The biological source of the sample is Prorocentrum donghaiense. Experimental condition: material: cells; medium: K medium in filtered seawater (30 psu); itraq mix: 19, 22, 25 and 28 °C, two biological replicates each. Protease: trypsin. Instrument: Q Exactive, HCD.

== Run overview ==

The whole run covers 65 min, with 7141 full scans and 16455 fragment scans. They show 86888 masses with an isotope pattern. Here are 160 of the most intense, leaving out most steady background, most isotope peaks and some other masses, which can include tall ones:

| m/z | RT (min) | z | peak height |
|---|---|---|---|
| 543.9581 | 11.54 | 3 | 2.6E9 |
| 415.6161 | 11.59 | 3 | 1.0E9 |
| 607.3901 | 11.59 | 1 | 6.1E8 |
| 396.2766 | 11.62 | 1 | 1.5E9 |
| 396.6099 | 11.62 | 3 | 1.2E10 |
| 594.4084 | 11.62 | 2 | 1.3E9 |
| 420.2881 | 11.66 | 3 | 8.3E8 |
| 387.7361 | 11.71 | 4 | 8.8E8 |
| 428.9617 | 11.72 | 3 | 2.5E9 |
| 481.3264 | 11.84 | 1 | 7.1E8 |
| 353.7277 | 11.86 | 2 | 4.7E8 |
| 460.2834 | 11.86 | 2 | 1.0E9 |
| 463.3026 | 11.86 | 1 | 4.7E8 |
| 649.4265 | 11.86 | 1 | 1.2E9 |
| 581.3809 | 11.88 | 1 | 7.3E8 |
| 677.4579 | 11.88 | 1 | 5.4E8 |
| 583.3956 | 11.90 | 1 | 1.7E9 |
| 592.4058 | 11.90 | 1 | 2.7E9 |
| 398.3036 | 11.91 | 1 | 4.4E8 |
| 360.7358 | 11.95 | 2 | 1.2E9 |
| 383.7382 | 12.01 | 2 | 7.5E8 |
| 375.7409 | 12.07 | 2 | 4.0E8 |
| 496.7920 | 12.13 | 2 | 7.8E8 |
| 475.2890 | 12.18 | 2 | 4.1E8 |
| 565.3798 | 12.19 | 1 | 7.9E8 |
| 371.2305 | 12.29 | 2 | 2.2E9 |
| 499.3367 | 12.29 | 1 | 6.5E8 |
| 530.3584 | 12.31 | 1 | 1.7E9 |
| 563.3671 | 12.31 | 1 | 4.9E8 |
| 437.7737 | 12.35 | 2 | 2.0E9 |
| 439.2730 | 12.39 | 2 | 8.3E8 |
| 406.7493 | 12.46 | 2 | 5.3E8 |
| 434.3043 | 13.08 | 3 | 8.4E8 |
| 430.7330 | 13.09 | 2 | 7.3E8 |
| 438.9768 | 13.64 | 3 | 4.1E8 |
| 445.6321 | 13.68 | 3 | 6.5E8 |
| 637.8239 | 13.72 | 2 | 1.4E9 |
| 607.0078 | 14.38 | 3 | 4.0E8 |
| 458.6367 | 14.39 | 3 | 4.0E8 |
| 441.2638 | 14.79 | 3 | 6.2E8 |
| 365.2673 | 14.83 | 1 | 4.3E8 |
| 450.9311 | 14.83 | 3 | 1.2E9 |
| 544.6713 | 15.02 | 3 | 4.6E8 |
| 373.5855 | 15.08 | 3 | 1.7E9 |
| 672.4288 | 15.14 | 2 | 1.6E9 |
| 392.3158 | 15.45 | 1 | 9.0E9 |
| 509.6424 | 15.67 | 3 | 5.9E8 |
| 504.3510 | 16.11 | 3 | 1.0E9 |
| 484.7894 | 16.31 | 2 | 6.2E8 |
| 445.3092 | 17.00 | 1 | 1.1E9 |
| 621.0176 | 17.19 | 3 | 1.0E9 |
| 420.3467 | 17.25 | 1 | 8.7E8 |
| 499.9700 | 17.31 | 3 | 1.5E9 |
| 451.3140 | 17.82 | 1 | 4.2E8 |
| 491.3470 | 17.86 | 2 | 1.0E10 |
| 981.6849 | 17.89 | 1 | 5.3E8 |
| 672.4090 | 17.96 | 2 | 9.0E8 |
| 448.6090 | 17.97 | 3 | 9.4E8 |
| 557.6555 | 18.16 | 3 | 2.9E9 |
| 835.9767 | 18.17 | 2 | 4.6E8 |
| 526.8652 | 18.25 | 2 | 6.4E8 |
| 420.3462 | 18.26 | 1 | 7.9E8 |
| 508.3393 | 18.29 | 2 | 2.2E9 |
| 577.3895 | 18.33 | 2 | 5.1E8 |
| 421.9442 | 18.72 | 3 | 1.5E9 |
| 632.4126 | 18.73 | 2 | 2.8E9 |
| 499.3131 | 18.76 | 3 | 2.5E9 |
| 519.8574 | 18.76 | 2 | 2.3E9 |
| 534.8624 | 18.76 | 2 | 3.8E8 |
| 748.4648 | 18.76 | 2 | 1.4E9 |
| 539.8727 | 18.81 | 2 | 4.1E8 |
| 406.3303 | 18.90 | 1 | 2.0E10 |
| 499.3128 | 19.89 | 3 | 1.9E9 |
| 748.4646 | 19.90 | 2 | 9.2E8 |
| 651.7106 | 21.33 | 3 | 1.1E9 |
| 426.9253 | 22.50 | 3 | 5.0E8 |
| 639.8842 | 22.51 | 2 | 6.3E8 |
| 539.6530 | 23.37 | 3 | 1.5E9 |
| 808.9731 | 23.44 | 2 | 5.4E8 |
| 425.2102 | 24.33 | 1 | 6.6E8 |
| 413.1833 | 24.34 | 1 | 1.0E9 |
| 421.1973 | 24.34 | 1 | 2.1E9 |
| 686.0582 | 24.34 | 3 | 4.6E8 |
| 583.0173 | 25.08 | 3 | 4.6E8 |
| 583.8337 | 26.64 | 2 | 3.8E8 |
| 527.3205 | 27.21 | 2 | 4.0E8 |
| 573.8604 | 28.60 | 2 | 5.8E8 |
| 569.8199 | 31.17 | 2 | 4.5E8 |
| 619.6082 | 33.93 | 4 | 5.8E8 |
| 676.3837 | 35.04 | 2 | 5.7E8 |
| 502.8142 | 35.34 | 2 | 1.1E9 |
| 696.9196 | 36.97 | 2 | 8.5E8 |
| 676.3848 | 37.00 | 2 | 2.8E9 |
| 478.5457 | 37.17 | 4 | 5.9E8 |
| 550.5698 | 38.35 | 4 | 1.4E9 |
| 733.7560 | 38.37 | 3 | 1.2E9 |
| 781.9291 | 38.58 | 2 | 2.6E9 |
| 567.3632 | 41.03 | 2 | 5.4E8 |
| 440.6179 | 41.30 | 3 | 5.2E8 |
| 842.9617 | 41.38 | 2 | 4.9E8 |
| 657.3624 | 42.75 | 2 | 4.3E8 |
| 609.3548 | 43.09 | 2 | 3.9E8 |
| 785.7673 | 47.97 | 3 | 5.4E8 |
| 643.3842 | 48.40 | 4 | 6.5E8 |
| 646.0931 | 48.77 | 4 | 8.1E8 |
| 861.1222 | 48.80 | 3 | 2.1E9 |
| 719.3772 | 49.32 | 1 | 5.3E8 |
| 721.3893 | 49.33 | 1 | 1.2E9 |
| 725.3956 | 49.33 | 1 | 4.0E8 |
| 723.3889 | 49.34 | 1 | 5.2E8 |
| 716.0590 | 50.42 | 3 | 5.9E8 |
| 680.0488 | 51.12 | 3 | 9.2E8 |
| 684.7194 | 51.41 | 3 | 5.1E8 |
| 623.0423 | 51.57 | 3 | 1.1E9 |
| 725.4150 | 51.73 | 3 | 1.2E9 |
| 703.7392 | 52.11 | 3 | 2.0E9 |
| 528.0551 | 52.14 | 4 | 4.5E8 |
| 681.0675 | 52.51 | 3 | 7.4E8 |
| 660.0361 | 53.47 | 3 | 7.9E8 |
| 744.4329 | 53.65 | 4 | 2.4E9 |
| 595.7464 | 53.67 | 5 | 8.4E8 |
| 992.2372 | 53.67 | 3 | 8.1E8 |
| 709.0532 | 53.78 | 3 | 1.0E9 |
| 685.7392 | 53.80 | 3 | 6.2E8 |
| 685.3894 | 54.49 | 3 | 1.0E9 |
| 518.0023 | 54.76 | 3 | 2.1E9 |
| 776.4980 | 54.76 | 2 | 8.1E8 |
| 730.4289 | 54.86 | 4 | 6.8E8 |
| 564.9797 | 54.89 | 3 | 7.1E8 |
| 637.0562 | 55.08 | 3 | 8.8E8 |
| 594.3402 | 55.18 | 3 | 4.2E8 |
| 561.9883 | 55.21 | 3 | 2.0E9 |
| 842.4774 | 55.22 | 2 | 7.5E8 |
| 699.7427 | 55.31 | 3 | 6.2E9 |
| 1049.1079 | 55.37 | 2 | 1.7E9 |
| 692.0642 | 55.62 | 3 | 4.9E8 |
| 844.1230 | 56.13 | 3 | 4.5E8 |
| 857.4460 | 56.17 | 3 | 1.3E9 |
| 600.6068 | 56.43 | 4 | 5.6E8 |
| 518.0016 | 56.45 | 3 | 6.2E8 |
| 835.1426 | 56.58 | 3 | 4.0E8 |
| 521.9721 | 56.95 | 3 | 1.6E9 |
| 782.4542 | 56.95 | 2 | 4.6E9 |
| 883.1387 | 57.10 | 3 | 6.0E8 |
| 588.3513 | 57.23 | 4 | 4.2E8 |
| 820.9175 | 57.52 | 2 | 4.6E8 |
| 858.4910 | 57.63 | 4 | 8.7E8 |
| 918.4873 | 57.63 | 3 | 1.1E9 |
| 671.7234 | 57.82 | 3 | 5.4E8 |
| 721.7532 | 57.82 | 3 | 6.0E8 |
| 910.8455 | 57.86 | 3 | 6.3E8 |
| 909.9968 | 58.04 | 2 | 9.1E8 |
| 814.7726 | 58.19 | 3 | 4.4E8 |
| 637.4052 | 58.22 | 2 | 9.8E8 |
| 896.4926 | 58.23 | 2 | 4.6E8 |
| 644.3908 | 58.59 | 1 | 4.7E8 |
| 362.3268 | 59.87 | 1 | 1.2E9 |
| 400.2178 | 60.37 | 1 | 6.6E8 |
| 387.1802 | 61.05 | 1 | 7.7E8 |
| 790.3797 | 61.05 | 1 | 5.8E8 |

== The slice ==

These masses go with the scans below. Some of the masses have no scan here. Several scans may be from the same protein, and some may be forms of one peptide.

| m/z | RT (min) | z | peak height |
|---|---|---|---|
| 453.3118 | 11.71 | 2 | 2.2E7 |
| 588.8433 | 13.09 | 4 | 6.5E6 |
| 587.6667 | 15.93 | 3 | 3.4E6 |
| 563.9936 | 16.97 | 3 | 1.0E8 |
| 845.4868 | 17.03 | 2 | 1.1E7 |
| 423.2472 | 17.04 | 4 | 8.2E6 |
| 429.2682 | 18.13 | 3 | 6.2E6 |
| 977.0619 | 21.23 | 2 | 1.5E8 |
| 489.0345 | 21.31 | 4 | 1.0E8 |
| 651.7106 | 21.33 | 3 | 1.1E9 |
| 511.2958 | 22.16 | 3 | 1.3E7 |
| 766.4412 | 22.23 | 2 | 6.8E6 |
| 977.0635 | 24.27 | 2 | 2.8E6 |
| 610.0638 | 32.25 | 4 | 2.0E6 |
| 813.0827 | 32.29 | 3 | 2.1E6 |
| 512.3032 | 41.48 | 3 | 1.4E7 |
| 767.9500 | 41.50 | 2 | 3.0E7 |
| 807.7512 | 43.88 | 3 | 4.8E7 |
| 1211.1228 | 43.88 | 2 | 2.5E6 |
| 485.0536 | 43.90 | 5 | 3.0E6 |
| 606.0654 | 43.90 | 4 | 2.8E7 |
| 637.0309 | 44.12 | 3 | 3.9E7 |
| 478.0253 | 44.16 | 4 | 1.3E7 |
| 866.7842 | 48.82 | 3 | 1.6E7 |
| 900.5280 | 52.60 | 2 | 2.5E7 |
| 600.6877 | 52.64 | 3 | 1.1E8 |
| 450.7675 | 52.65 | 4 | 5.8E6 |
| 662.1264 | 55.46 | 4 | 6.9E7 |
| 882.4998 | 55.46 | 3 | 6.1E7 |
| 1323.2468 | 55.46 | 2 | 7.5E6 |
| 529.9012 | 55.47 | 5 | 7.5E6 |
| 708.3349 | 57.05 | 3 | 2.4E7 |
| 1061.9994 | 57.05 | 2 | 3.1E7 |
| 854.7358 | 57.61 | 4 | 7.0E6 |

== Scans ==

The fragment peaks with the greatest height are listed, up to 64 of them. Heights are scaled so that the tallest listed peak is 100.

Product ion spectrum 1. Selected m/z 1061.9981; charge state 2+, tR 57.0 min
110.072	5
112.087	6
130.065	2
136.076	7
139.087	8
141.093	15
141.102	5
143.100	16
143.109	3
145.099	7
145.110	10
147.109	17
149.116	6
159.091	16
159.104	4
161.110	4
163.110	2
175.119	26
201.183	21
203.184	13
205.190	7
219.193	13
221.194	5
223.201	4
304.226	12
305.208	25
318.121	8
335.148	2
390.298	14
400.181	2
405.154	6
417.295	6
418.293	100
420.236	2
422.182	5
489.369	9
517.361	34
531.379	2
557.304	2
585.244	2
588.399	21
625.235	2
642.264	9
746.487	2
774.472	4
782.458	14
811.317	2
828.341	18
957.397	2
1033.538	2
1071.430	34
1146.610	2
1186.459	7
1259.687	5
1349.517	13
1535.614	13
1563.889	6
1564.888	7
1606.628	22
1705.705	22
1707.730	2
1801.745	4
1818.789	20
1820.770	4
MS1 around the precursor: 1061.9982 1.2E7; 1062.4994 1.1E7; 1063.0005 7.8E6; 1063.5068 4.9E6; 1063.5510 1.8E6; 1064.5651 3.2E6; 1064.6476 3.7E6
Rank 1: (itraq8)-LVAWYDNEWGYSC(cam)R (confidence 0.99)
Explained peaks: 112.087 [immonium R-17], 136.076 [immonium Y], 159.091 [immonium W], 175.119 [y1], 318.121 [y2-17], 335.148 [y2], 390.298 [a1], 405.154 [y3-17], 418.293 [b1], 422.182 [y3], 489.369 [a2], 517.361 [b2], 585.244 [y4], 588.399 [b3], 625.235 [y5-17], 642.264 [y5], 746.487 [a4], 774.472 [b4], 811.317 [y6-17], 828.341 [y6], 957.397 [y7], 1071.430 [y8], 1186.459 [y9], 1349.517 [y10], 1535.614 [y11], 1606.628 [y12], 1705.705 [y13]

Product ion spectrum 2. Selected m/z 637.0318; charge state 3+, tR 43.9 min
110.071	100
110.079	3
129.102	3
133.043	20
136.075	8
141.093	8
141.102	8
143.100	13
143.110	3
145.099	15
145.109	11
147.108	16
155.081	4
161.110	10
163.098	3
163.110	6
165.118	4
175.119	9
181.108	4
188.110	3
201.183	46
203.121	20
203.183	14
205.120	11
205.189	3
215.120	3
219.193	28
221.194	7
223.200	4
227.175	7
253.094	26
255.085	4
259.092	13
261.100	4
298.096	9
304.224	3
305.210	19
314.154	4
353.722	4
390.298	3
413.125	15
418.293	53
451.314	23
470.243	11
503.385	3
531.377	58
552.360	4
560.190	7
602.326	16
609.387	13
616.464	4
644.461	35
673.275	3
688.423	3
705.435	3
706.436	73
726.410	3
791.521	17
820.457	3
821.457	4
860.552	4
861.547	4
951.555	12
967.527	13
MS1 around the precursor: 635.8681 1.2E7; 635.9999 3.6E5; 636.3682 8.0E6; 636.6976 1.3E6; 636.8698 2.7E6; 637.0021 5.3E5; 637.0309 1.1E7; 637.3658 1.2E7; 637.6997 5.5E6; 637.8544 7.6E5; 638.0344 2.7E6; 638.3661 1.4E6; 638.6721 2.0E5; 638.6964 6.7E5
Rank 1: (itraq8)-LIIFC(cam)HDPGTK(itraq8) (confidence 0.50) or (itraq8)-LLIFC(cam)HDPGTK(itraq8) (confidence 0.50)
I/L variants: identical fragment masses.
Explained peaks (top candidate): 110.071 [immonium H], 133.043 [immonium C(cam)], 155.081 [int. PG], 227.175 [int. II], 298.096 [int. C(cam)H], 305.210 [intact tag], 353.722 [y4(2+)], 390.298 [a1], 418.293 [b1], 451.314 [y1], 503.385 [a2], 531.377 [b2], 552.360 [y2], 560.190 [int. FC(cam)HD], 602.326 [b7(2+)], 609.387 [y3], 616.464 [a3], 644.461 [b3], 688.423 [y4-18], 706.436 [y4], 791.521 [b4], 821.457 [y5], 951.555 [b5]

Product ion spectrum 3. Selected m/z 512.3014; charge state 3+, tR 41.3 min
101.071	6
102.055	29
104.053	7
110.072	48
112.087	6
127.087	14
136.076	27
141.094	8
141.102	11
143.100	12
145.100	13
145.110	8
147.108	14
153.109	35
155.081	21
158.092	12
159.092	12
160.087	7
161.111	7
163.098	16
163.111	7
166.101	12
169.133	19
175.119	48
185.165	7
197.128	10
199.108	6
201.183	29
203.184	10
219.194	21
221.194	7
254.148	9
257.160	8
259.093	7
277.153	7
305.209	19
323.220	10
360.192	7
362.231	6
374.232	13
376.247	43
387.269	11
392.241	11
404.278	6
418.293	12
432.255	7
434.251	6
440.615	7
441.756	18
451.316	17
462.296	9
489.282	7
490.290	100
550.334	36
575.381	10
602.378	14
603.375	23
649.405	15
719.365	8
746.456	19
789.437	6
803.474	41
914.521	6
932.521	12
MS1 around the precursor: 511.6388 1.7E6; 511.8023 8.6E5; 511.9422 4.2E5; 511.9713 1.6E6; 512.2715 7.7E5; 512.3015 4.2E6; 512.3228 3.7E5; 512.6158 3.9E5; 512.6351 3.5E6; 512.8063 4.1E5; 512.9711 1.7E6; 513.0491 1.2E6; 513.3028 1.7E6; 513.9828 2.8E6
Rank 1: (itraq8)-ANIEGPVYLVR (confidence 0.99)
Explained peaks: 102.055 [immonium E], 112.087 [immonium R-17], 127.087 [int. GP-28], 136.076 [immonium Y], 155.081 [int. GP], 158.092 [y1-17], 169.133 [int. PV-28], 175.119 [y1], 197.128 [int. PV], 254.148 [int. GPV], 257.160 [y2-17], 277.153 [int. YL], 305.209 [intact tag], 360.192 [int. PVY], 376.247 [b1], 387.269 [y3], 462.296 [a2], 490.290 [b2], 550.334 [y4], 575.381 [a3], 603.375 [b3], 649.405 [y5], 746.456 [y6], 789.437 [b5], 803.474 [y7], 914.521 [y8-18], 932.521 [y8]

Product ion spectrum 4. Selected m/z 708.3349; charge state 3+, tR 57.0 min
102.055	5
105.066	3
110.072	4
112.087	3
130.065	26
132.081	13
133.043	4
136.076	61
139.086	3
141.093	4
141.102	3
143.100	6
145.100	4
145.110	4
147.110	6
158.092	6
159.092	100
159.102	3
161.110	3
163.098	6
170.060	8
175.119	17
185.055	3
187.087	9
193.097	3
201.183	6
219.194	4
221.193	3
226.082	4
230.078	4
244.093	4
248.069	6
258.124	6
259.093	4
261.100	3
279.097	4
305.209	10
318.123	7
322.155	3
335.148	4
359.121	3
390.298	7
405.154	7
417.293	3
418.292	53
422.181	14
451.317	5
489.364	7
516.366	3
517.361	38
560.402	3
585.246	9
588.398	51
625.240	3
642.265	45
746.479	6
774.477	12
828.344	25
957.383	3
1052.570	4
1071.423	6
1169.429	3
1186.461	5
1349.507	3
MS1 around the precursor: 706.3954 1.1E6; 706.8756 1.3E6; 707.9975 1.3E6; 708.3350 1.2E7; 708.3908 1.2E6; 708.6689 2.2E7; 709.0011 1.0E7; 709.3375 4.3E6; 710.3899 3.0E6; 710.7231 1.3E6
The same neutral mass as scan 1, in a different charge state and at about the same time. Shared peaks include scan 1's y3, y4, y5, y6, y7, y8, y9 and y10.
Rank 1: (itraq8)-LVAWYDNEWGYSC(cam)R (confidence 0.99)
Explained peaks: 102.055 [immonium E], 112.087 [immonium R-17], 133.043 [immonium C(cam)], 136.076 [immonium Y], 158.092 [y1-17], 159.092 [immonium W], 175.119 [y1], 226.082 [int. NE-18], 230.078 [int. DN], 244.093 [int. NE], 248.069 [int. SC(cam)], 258.124 [int. AW], 279.097 [int. YD], 305.209 [intact tag], 318.123 [y2-17], 335.148 [y2], 359.121 [int. DNE], 390.298 [a1], 405.154 [y3-17], 418.292 [b1], 422.181 [y3], 489.364 [a2], 517.361 [b2], 560.402 [a3], 585.246 [y4], 588.398 [b3], 625.240 [y5-17], 642.265 [y5], 746.479 [a4], 774.477 [b4], 828.344 [y6], 957.383 [y7], 1052.570 [b6], 1071.423 [y8], 1169.429 [y9-17], 1186.461 [y9], 1349.507 [y10]

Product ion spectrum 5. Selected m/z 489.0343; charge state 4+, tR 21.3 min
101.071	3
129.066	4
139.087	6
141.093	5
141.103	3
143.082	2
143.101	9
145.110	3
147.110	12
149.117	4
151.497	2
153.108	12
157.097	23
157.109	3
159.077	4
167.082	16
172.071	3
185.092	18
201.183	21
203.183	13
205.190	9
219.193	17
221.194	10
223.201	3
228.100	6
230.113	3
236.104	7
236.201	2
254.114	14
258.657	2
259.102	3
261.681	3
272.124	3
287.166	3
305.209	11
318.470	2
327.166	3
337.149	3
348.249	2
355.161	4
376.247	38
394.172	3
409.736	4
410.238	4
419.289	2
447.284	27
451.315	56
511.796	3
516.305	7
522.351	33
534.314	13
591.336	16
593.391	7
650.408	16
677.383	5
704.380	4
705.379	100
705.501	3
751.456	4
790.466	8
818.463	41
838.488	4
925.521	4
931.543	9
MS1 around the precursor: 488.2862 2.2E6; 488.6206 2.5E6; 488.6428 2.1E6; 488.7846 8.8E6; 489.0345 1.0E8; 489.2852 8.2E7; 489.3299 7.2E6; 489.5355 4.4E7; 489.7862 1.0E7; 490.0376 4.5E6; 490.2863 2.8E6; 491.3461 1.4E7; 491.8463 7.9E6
Rank 1: (itraq8)-AASGNIIPSSTGAAK(itraq8) (confidence 0.99)
Explained peaks: 101.071 [int. GA-28], 129.066 [int. GA], 143.082 [int. AA], 157.097 [int. PS-28], 159.077 [int. AS], 167.082 [int. PS-18], 172.071 [int. GN], 185.092 [int. PS], 230.113 [int. TGA], 254.114 [int. PSS-18], 259.102 [int. SGN], 261.681 [y2(2+)], 272.124 [int. PSS], 305.209 [intact tag], 348.249 [a1], 376.247 [b1], 419.289 [a2], 447.284 [b2], 451.315 [y1], 516.305 [b3-18], 522.351 [y2], 534.314 [b3], 591.336 [b4], 593.391 [y3], 650.408 [y4], 677.383 [a5], 705.379 [b5], 751.456 [y5], 790.466 [a6], 818.463 [b6], 838.488 [y6], 925.521 [y7], 931.543 [b7]

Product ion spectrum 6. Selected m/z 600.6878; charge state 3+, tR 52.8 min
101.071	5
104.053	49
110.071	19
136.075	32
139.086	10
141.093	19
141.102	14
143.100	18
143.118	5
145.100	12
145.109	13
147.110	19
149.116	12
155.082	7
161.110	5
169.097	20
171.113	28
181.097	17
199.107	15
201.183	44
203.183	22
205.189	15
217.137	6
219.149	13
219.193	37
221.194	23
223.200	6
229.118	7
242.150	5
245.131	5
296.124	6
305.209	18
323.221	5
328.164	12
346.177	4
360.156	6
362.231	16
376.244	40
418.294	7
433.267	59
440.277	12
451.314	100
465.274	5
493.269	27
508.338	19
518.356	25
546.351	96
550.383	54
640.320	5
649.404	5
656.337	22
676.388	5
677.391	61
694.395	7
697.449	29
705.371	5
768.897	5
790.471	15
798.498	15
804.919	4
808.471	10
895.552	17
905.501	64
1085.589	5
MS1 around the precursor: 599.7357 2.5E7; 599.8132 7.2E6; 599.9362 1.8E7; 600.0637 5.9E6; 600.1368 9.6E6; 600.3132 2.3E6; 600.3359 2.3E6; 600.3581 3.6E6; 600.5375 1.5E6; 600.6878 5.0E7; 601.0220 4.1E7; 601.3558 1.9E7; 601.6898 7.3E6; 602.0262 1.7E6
Rank 1: (itraq8)-AGIMLDPTFVK(itraq8) (confidence 0.99)
Explained peaks: 104.053 [immonium M], 143.118 [int. GI-28], 171.113 [int. GI], 181.097 [int. PT-18], 199.107 [int. PT], 217.137 [int. IM-28], 229.118 [int. LD], 245.131 [int. IM], 305.209 [intact tag], 360.156 [int. MLD], 376.244 [b1], 433.267 [b2], 451.314 [y1], 518.356 [a3], 546.351 [b3], 550.383 [y2], 677.391 [b4], 697.449 [y3], 790.471 [b5], 798.498 [y4], 895.552 [y5], 905.501 [b6], 1085.589 [b8-18]

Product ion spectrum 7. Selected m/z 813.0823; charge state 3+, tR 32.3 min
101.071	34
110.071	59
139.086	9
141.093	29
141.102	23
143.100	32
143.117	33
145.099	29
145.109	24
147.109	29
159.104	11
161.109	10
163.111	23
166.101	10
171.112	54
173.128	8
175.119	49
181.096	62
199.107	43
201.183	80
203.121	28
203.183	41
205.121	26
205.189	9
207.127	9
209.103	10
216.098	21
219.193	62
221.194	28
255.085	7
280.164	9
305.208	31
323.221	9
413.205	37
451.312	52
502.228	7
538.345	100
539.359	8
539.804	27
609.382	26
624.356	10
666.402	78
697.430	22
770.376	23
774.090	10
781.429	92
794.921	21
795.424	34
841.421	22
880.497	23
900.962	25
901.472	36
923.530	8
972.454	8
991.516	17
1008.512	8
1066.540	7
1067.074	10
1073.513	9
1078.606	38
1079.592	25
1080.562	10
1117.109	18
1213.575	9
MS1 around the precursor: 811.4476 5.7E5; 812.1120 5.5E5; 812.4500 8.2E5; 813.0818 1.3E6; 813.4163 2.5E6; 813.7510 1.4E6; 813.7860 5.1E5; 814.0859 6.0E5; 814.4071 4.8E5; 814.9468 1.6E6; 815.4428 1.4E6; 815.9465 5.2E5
Rank 1: GLM(ox)TTIHAMTASQPTVDGASK(itraq8) (confidence 0.95)
Explained peaks: 101.071 [immonium Q], 110.071 [immonium H], 143.117 [a2], 171.112 [b2], 216.098 [int. GAS], 305.208 [intact tag], 451.312 [y1], 502.228 [b5-18], 538.345 [y2], 539.804 [y8(2+)], 609.382 [y3], 666.402 [y4], 770.376 [b7], 781.429 [y5], 841.421 [b8], 880.497 [y6], 972.454 [b9], 1073.513 [b10], 1078.606 [y8], 1213.575 [b12-18]

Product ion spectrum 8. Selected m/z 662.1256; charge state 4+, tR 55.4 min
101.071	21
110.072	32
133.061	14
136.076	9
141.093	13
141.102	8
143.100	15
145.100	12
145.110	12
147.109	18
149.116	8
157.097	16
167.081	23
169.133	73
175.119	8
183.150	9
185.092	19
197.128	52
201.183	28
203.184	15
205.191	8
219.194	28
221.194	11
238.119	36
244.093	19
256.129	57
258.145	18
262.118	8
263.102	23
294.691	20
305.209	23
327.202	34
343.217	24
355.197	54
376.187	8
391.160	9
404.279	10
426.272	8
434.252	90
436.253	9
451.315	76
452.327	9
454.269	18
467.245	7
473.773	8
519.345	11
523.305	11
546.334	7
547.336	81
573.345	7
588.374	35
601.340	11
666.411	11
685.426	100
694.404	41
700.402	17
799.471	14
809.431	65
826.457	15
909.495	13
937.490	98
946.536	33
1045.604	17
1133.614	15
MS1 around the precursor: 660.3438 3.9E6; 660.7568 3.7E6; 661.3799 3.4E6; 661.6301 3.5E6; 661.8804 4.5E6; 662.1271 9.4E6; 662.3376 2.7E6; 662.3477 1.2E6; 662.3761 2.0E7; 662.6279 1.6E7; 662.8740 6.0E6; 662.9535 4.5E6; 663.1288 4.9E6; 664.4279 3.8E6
Rank 1: (itraq8)-ELFDQPVLPSAVVFNPHK(itraq8) (confidence 0.99)
Explained peaks: 101.071 [immonium Q], 110.072 [immonium H], 157.097 [int. PS-28], 167.081 [int. PS-18], 169.133 [int. PV-28], 185.092 [int. PS], 197.128 [int. PV], 238.119 [int. PSA-18], 244.093 [int. DQ], 256.129 [int. PSA], 258.145 [int. SAV], 262.118 [int. FN], 263.102 [int. FD], 294.691 [y2(2+)], 305.209 [intact tag], 343.217 [y3(2+)], 355.197 [int. PSAV], 376.187 [int. LFD], 391.160 [int. FDQ], 434.252 [b1], 451.315 [y1], 473.773 [y5(2+)], 519.345 [a2], 523.305 [y6(2+)], 547.336 [b2], 588.374 [y2], 666.411 [a3], 685.426 [y3], 694.404 [b3], 700.402 [y10(2+)], 799.471 [y4], 809.431 [b4], 909.495 [a5], 937.490 [b5], 946.536 [y5], 1045.604 [y6], 1133.614 [b7]

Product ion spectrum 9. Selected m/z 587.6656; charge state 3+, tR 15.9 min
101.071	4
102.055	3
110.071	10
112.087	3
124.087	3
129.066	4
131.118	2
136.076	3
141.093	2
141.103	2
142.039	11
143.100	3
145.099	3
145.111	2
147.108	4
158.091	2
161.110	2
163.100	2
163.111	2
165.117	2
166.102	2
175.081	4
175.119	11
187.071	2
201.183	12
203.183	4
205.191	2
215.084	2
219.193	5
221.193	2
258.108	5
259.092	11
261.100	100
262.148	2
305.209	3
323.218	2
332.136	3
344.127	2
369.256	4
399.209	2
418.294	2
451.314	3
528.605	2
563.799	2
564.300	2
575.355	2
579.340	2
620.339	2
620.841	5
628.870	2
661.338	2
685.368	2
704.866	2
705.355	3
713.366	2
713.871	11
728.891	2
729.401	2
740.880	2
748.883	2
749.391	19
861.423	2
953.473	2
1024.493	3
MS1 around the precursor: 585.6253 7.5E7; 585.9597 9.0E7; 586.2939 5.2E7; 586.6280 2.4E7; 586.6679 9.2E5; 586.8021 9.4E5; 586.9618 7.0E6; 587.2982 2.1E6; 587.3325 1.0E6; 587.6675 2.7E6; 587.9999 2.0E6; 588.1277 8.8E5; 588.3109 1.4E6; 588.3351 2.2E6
Rank 1: (itraq8)-K(itraq8)YAEGVMAQR (confidence 0.90)
Explained peaks: 101.071 [immonium Q], 102.055 [immonium E], 112.087 [immonium R-17], 136.076 [immonium Y], 158.091 [y1-17], 175.119 [y1], 305.209 [intact tag], 369.256 [b1(2+)], 579.340 [b5(2+)], 628.870 [b6(2+)], 661.338 [y6], 861.423 [y8], 1024.493 [y9]

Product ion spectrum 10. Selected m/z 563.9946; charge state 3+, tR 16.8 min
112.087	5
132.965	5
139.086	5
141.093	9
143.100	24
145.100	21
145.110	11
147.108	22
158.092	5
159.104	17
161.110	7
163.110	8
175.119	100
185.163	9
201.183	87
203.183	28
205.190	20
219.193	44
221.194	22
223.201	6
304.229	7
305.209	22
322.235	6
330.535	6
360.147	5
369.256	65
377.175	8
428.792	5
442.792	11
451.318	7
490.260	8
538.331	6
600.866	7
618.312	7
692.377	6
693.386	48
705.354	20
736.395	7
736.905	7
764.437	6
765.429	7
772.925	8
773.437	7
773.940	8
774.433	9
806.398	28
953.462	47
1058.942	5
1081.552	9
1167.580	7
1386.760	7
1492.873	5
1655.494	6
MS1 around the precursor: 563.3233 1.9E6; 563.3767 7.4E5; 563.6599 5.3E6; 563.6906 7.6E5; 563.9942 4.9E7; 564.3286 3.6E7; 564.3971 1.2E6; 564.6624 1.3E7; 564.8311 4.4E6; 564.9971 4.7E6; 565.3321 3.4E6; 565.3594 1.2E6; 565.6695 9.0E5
Rank 1: (itraq8)-K(itraq8)FTSQLSDR (confidence 0.99)
Explained peaks: 112.087 [immonium R-17], 158.092 [y1-17], 175.119 [y1], 305.209 [intact tag], 360.147 [y3-17], 369.256 [b1(2+)], 377.175 [y3], 442.792 [b2(2+)], 490.260 [y4], 600.866 [b5(2+)], 618.312 [y5], 705.354 [y6], 806.398 [y7], 953.462 [y8]

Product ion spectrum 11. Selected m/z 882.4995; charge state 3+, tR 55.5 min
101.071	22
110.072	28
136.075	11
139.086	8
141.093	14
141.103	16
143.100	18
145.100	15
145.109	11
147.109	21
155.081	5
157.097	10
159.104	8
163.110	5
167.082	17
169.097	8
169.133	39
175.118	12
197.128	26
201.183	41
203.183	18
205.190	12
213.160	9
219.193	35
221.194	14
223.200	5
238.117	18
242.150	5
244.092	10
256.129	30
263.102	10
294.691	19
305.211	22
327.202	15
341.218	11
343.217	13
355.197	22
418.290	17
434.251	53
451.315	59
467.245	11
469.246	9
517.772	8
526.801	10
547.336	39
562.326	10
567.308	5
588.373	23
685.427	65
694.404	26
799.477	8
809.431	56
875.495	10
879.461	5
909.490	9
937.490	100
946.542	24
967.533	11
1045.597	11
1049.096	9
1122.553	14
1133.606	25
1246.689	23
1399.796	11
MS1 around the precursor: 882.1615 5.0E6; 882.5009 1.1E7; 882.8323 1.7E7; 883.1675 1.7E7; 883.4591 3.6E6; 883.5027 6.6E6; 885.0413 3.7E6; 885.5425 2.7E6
The same neutral mass as scan 8, at another charge and at about the same time. Shared peaks include that scan's y1, y2, y2(2+), y3, y3(2+), y4, y5 and y6.
Rank 1: (itraq8)-ELFDQPVLPSAVVFNPHK(itraq8) (confidence 0.99)
Explained peaks: 101.071 [immonium Q], 110.072 [immonium H], 169.133 [int. PV-28], 197.128 [int. PV], 213.160 [int. VL], 238.117 [int. PSA-18], 244.092 [int. DQ], 256.129 [int. PSA], 263.102 [int. FD], 294.691 [y2(2+)], 305.211 [intact tag], 343.217 [y3(2+)], 355.197 [int. PSAV], 434.251 [b1], 451.315 [y1], 547.336 [b2], 588.373 [y2], 685.427 [y3], 694.404 [b3], 799.477 [y4], 809.431 [b4], 909.490 [a5], 937.490 [b5], 946.542 [y5], 967.533 [y15-18(2+)], 1045.597 [y6], 1133.606 [b7], 1246.689 [b8], 1399.796 [y10]

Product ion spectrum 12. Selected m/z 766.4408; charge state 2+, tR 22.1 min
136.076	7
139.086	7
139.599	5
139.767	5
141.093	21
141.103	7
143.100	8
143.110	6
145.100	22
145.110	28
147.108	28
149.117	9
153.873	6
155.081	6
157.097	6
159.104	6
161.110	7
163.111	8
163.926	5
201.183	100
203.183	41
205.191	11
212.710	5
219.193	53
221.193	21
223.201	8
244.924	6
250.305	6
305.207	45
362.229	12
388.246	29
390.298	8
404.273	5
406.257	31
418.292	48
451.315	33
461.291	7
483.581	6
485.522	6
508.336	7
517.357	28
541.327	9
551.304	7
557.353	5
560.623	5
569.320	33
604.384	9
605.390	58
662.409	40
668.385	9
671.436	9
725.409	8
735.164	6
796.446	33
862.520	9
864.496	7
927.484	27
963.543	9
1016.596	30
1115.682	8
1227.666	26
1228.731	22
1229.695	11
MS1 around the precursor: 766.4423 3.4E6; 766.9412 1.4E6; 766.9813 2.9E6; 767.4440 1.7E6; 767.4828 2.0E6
Rank 1: (itraq8)-TYVGAMPGK(itraq8) (confidence 0.99)
Explained peaks: 136.076 [immonium Y], 406.257 [b1], 451.315 [y1], 508.336 [y2], 541.327 [a2], 551.304 [b2-18], 569.320 [b2], 605.390 [y3], 668.385 [b3], 725.409 [b4], 796.446 [b5], 927.484 [b6], 963.543 [y7]

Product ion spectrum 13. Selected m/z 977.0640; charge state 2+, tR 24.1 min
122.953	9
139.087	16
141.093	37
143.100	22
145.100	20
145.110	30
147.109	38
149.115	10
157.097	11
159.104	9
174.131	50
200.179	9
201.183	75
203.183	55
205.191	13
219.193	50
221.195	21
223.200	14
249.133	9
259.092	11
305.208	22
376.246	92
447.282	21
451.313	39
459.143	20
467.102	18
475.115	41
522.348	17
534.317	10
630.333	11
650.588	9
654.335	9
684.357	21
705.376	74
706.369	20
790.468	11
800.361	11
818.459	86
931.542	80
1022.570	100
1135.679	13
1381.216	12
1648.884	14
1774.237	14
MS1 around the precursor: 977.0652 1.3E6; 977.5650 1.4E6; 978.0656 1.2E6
The same neutral mass as scan 5, at another charge, but 3 min later. Recurring here: scan 5's b1, b2, b3, b5, b6, b7, y1 and y2.
Rank 1: (itraq8)-AASGNIIPSSTGAAK(itraq8) (confidence 0.99)
Explained peaks: 305.208 [intact tag], 376.246 [b1], 447.282 [b2], 451.313 [y1], 522.348 [y2], 534.317 [b3], 705.376 [b5], 790.468 [a6], 818.459 [b6], 931.542 [b7], 1022.570 [y8]

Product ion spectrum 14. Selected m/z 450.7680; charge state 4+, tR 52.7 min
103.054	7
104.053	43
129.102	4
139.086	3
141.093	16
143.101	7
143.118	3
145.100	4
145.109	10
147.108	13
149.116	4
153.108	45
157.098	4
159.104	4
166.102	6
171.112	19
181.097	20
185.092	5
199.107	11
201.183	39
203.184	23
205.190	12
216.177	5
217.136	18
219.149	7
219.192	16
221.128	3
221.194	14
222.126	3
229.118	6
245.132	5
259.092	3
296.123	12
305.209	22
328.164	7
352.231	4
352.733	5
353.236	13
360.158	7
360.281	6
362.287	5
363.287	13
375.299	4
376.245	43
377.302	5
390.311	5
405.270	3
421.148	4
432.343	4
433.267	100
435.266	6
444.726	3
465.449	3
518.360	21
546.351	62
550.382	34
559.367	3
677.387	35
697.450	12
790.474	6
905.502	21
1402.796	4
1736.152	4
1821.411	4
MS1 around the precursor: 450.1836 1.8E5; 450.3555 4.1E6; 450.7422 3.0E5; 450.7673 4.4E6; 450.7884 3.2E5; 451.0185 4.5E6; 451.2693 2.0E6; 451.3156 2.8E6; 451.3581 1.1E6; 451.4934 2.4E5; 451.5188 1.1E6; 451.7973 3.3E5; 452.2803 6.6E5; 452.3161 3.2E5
The same neutral mass as scan 6, in a different charge state and at about the same time. The peaks in common include that scan's b1, b2, b3, b4, b5, b6, y2 and y3.
Rank 1: (itraq8)-AGIMLDPTFVK(itraq8) (confidence 0.99)
Explained peaks: 104.053 [immonium M], 143.118 [int. GI-28], 171.112 [int. GI], 181.097 [int. PT-18], 199.107 [int. PT], 217.136 [int. IM-28], 229.118 [int. LD], 245.132 [int. IM], 305.209 [intact tag], 360.158 [int. MLD], 376.245 [b1], 405.270 [a2], 433.267 [b2], 518.360 [a3], 546.351 [b3], 550.382 [y2], 677.387 [b4], 697.450 [y3], 790.474 [b5], 905.502 [b6]

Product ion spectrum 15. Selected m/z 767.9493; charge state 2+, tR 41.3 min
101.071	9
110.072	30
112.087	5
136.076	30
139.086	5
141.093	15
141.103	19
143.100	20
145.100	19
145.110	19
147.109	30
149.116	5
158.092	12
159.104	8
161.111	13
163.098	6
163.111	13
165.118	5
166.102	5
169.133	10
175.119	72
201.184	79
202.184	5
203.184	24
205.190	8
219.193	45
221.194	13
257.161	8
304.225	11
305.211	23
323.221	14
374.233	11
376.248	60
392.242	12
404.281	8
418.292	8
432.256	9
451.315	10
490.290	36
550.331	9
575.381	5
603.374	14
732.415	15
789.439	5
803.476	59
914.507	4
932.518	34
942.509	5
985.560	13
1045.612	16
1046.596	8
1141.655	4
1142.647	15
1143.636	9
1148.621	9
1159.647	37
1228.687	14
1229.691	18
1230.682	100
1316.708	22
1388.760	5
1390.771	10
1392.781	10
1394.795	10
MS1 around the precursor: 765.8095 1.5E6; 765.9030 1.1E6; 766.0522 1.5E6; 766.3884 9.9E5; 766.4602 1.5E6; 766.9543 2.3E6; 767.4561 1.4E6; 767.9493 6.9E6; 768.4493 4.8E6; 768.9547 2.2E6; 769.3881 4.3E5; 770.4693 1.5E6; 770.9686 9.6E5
Same neutral mass as scan 3, at another charge and at about the same time. The peaks in common include that scan's b1, b2, b3, b5, y1, y4, y7 and y8.
Rank 1: (itraq8)-ANIEGPVYLVR (confidence 0.99)
Explained peaks: 112.087 [immonium R-17], 136.076 [immonium Y], 158.092 [y1-17], 175.119 [y1], 257.161 [y2-17], 305.211 [intact tag], 376.248 [b1], 490.290 [b2], 550.331 [y4], 575.381 [a3], 603.374 [b3], 732.415 [b4], 789.439 [b5], 803.476 [y7], 914.507 [y8-18], 932.518 [y8], 985.560 [b7], 1045.612 [y9], 1148.621 [b8], 1159.647 [y10]

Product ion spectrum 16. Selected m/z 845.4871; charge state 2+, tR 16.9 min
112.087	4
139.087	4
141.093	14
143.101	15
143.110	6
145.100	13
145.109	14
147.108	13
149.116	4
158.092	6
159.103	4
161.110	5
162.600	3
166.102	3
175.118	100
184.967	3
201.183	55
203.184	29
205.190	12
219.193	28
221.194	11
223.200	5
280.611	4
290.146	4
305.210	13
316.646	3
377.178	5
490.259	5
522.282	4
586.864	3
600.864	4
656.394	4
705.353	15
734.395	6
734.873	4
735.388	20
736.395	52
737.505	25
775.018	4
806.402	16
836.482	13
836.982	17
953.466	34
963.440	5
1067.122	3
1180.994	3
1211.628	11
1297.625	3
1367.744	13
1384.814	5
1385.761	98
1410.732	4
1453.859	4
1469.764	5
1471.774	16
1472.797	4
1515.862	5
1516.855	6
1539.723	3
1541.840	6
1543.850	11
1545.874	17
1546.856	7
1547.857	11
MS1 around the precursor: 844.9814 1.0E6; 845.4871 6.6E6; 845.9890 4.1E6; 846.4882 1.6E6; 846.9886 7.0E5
Same neutral mass as scan 10, in a different charge state and at about the same time. Recurring here: that scan's b5(2+), y1, y3, y4, y6, y7 and y8.
Rank 1: (itraq8)-K(itraq8)FTSQLSDR (confidence 0.90)
Explained peaks: 112.087 [immonium R-17], 158.092 [y1-17], 175.118 [y1], 290.146 [y2], 305.210 [intact tag], 377.178 [y3], 490.259 [y4], 600.864 [b5(2+)], 705.353 [y6], 737.505 [b1], 806.402 [y7], 836.482 [p-18(2+)], 836.982 [p-17(2+)], 953.466 [y8], 1515.862 [b8], 1516.855 [b8 M+1]

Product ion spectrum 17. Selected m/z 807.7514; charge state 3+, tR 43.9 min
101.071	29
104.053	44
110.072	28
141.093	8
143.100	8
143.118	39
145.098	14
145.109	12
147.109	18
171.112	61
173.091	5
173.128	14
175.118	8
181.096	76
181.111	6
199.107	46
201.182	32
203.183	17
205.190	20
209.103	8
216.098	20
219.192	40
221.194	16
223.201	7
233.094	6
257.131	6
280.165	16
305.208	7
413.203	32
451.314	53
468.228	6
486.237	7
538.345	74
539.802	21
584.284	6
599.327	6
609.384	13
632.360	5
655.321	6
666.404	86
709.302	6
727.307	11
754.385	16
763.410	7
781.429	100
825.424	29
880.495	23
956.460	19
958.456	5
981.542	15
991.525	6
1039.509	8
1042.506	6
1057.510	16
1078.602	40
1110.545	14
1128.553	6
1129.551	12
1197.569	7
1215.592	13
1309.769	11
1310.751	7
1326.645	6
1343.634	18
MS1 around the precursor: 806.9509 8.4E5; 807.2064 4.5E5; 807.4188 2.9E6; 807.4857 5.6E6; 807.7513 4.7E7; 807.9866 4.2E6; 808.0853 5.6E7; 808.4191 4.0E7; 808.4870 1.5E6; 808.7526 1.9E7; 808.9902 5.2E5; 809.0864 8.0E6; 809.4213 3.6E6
Against scan 7, the neutral mass is about 15.99 Da lighter. Shared peaks include scan 7's y1, y2, y3, y4, y5, y6, y8 and y8(2+). Moved by the same mass: that scan's b7 to 754.385, b8 to 825.424, b9 to 956.460, b10 to 1057.510.
Rank 1: GLMTTIHAMTASQPTVDGASK(itraq8) (confidence 0.99)
Explained peaks: 101.071 [immonium Q], 104.053 [immonium M], 110.072 [immonium H], 143.118 [a2], 171.112 [b2], 173.091 [int. TA], 181.096 [int. PT-18], 199.107 [int. PT], 209.103 [int. HA], 216.098 [int. SQ], 233.094 [int. MT], 305.208 [intact tag], 413.203 [int. PTVD], 451.314 [y1], 486.237 [b5-18], 538.345 [y2], 539.802 [y8(2+)], 609.384 [y3], 666.404 [y4], 754.385 [b7], 763.410 [y5-18], 781.429 [y5], 825.424 [b8], 880.495 [y6], 956.460 [b9], 981.542 [y7], 1039.509 [b10-18], 1057.510 [b10], 1078.602 [y8], 1110.545 [b11-18], 1128.553 [b11], 1197.569 [b12-18], 1215.592 [b12], 1343.634 [b13]

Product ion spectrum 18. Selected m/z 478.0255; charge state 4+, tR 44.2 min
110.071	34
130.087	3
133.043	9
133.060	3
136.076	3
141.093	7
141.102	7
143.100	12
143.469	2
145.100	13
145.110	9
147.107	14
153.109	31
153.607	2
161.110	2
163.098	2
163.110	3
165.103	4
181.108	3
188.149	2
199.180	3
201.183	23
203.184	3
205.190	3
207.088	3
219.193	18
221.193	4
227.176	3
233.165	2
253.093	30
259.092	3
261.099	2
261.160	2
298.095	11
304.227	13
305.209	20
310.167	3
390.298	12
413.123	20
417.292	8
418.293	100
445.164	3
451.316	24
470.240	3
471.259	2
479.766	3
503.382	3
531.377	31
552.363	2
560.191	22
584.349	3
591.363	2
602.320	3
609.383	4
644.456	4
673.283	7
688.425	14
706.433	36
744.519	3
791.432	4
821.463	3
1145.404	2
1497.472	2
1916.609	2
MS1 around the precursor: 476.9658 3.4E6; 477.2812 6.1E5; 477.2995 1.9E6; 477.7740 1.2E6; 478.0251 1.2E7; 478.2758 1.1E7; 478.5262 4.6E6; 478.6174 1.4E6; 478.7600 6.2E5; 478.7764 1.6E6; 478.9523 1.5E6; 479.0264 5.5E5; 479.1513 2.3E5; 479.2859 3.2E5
Rank 1: (itraq8)-LIIFC(cam)HDPGTK(itraq8) (confidence 0.50) or (itraq8)-LLIFC(cam)HDPGTK(itraq8) (confidence 0.50)
I/L variants: identical fragment masses.
Explained peaks (top candidate): 110.071 [immonium H], 133.043 [immonium C(cam)], 199.180 [int. II-28], 227.176 [int. II], 233.165 [int. IF-28], 253.093 [int. HD], 261.160 [int. IF], 298.095 [int. C(cam)H], 305.209 [intact tag], 390.298 [a1], 413.123 [int. C(cam)HD], 418.293 [b1], 445.164 [int. FC(cam)H], 451.316 [y1], 471.259 [y6-17(2+)], 479.766 [y6(2+)], 503.382 [a2], 531.377 [b2], 552.363 [y2], 560.191 [int. FC(cam)HD], 591.363 [y3-18], 602.320 [b7(2+)], 609.383 [y3], 644.456 [b3], 688.425 [y4-18], 706.433 [y4], 821.463 [y5]

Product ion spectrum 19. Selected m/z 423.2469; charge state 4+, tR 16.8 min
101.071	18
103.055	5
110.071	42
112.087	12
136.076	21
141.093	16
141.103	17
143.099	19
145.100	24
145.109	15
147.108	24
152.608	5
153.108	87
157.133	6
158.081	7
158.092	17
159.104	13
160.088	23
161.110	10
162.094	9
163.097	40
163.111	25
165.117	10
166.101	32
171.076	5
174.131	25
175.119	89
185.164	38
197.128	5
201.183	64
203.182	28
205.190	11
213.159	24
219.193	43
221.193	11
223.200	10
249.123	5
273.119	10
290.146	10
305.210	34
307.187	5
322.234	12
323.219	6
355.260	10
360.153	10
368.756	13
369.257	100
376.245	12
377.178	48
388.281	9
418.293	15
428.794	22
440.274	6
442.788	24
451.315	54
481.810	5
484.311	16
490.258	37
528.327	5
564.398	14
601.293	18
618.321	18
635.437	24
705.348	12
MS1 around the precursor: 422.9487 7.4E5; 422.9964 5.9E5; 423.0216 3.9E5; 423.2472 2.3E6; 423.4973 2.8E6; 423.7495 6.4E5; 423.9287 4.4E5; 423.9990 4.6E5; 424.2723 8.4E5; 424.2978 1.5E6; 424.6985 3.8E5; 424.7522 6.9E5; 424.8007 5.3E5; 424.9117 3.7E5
Same neutral mass as scan 16, at another charge and at about the same time. Recurring here: that scan's y1, y2, y3, y4 and y6.
Rank 1: (itraq8)-K(itraq8)FTSQLSDR (confidence 0.99)
Explained peaks: 101.071 [immonium Q], 112.087 [immonium R-17], 158.092 [y1-17], 175.119 [y1], 273.119 [y2-17], 290.146 [y2], 305.210 [intact tag], 360.153 [y3-17], 369.257 [b1(2+)], 377.178 [y3], 442.788 [b2(2+)], 484.311 [b3-18(2+)], 490.258 [y4], 528.327 [b4-17(2+)], 601.293 [y5-17], 618.321 [y5], 705.348 [y6]

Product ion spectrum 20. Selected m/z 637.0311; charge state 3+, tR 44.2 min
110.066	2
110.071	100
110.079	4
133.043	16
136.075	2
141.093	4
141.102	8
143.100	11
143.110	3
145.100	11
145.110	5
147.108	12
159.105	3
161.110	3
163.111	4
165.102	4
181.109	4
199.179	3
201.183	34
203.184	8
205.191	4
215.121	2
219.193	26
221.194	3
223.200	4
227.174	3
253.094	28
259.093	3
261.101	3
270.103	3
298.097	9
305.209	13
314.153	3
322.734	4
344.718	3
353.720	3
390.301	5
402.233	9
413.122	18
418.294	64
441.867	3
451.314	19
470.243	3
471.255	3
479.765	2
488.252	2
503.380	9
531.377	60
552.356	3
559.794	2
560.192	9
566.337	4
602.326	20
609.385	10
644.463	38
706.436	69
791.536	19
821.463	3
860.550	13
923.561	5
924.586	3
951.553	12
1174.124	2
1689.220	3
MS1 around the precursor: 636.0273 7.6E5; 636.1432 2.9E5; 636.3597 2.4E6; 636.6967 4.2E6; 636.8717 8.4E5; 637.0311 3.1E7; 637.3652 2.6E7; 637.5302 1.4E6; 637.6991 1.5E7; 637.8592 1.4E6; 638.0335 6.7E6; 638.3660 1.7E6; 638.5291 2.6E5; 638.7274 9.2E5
Rank 1: (itraq8)-LIIFC(cam)HDPGTK(itraq8) (confidence 0.50) or (itraq8)-LLIFC(cam)HDPGTK(itraq8) (confidence 0.50)
I/L variants: identical fragment masses.
Explained peaks (top candidate): 110.071 [immonium H], 133.043 [immonium C(cam)], 199.179 [int. II-28], 227.174 [int. II], 253.094 [int. HD], 270.103 [int. C(cam)H-28], 298.097 [int. C(cam)H], 305.209 [intact tag], 344.718 [y4-18(2+)], 353.720 [y4(2+)], 390.301 [a1], 402.233 [y5-18(2+)], 413.122 [int. C(cam)HD], 418.294 [b1], 451.314 [y1], 471.255 [y6-17(2+)], 479.765 [y6(2+)], 503.380 [a2], 531.377 [b2], 552.356 [y2], 560.192 [int. FC(cam)HD], 602.326 [b7(2+)], 609.385 [y3], 644.463 [b3], 706.436 [y4], 791.536 [b4], 821.463 [y5], 923.561 [a5], 951.553 [b5]

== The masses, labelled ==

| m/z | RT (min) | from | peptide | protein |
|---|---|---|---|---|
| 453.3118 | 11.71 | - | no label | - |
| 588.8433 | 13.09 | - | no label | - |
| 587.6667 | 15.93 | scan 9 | (itraq8)-K(itraq8)YAEGVMAQR | SWIM-type domain-containing protein (A0ABN9SLI1) |
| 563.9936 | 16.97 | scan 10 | (itraq8)-K(itraq8)FTSQLSDR | FACT complex subunit (A0ABN9WZM5) |
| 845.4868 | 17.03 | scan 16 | (itraq8)-K(itraq8)FTSQLSDR | FACT complex subunit (A0ABN9WZM5) |
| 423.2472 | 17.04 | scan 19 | (itraq8)-K(itraq8)FTSQLSDR | FACT complex subunit (A0ABN9WZM5) |
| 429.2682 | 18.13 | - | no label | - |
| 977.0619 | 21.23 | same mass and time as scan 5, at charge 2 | (itraq8)-AASGNIIPSSTGAAK(itraq8) | GAPDH |
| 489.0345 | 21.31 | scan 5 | (itraq8)-AASGNIIPSSTGAAK(itraq8) | GAPDH |
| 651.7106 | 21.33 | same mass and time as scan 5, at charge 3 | (itraq8)-AASGNIIPSSTGAAK(itraq8) | GAPDH |
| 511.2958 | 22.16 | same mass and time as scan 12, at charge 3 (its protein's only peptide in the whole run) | (itraq8)-TYVGAMPGK(itraq8) | Lon N-terminal domain-containing protein (A0ABN9QHZ2) (rests on one peptide) |
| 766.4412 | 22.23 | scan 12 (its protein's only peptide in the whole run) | (itraq8)-TYVGAMPGK(itraq8) | Lon N-terminal domain-containing protein (A0ABN9QHZ2) (rests on one peptide) |
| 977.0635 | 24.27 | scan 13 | (itraq8)-AASGNIIPSSTGAAK(itraq8) | GAPDH |
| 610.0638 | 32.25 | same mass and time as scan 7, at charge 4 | GLM(ox)TTIHAMTASQPTVDGASK(itraq8) | GAPDH |
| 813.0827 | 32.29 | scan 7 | GLM(ox)TTIHAMTASQPTVDGASK(itraq8) | GAPDH |
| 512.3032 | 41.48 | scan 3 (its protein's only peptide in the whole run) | (itraq8)-ANIEGPVYLVR | Uncharacterized protein (A0ABN9S093) (rests on one peptide) |
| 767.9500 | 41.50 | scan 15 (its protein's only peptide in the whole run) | (itraq8)-ANIEGPVYLVR | Uncharacterized protein (A0ABN9S093) (rests on one peptide) |
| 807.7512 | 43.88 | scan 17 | GLMTTIHAMTASQPTVDGASK(itraq8) | GAPDH |
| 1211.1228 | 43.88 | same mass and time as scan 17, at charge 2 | GLMTTIHAMTASQPTVDGASK(itraq8) | GAPDH |
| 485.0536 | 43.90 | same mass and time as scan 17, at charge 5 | GLMTTIHAMTASQPTVDGASK(itraq8) | GAPDH |
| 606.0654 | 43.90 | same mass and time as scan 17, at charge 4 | GLMTTIHAMTASQPTVDGASK(itraq8) | GAPDH |
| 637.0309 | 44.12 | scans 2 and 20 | (itraq8)-LIIFC(cam)HDPGTK(itraq8) (I or L uncertain) | a variant or close relative of SWIM-type domain-containing protein (A0ABN9SLI1) |
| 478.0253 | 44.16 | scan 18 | (itraq8)-LIIFC(cam)HDPGTK(itraq8) (I or L uncertain) | a variant or close relative of SWIM-type domain-containing protein (A0ABN9SLI1) |
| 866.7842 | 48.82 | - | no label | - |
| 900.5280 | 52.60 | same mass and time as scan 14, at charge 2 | (itraq8)-AGIMLDPTFVK(itraq8) | GAPDH |
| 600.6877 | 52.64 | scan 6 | (itraq8)-AGIMLDPTFVK(itraq8) | GAPDH |
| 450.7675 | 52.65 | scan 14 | (itraq8)-AGIMLDPTFVK(itraq8) | GAPDH |
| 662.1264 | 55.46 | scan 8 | (itraq8)-ELFDQPVLPSAVVFNPHK(itraq8) | FACT complex subunit (A0ABN9WZM5) |
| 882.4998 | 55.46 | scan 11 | (itraq8)-ELFDQPVLPSAVVFNPHK(itraq8) | FACT complex subunit (A0ABN9WZM5) |
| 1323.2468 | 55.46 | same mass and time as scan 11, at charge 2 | (itraq8)-ELFDQPVLPSAVVFNPHK(itraq8) | FACT complex subunit (A0ABN9WZM5) |
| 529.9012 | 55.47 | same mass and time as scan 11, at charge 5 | (itraq8)-ELFDQPVLPSAVVFNPHK(itraq8) | FACT complex subunit (A0ABN9WZM5) |
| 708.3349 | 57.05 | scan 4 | (itraq8)-LVAWYDNEWGYSC(cam)R | GAPDH |
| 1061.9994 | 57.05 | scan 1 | (itraq8)-LVAWYDNEWGYSC(cam)R | GAPDH |
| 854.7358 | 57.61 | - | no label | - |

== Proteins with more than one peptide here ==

- Scans 1, 4, 5, 6, 7, 13, 14 and 17: 4 peptides of Glyceraldehyde-3-phosphate dehydrogenase (GAPDH, T2B2L6, Prorocentrum donghaiense). These scans cover residues 153-173, 181-195 and 279-303 of its 317 residues.
- Scans 2, 9, 18 and 20: 2 peptides of SWIM-type domain-containing protein (PCOR1329_LOCUS30614, A0ABN9SLI1, Prorocentrum cordatum) or of its close relatives.
- Scans 8, 10, 11, 16 and 19: 2 peptides of FACT complex subunit (PCOR1329_LOCUS72077, A0ABN9WZM5, Prorocentrum cordatum). These scans cover residues 243-251 and 270-287 of its 368 residues.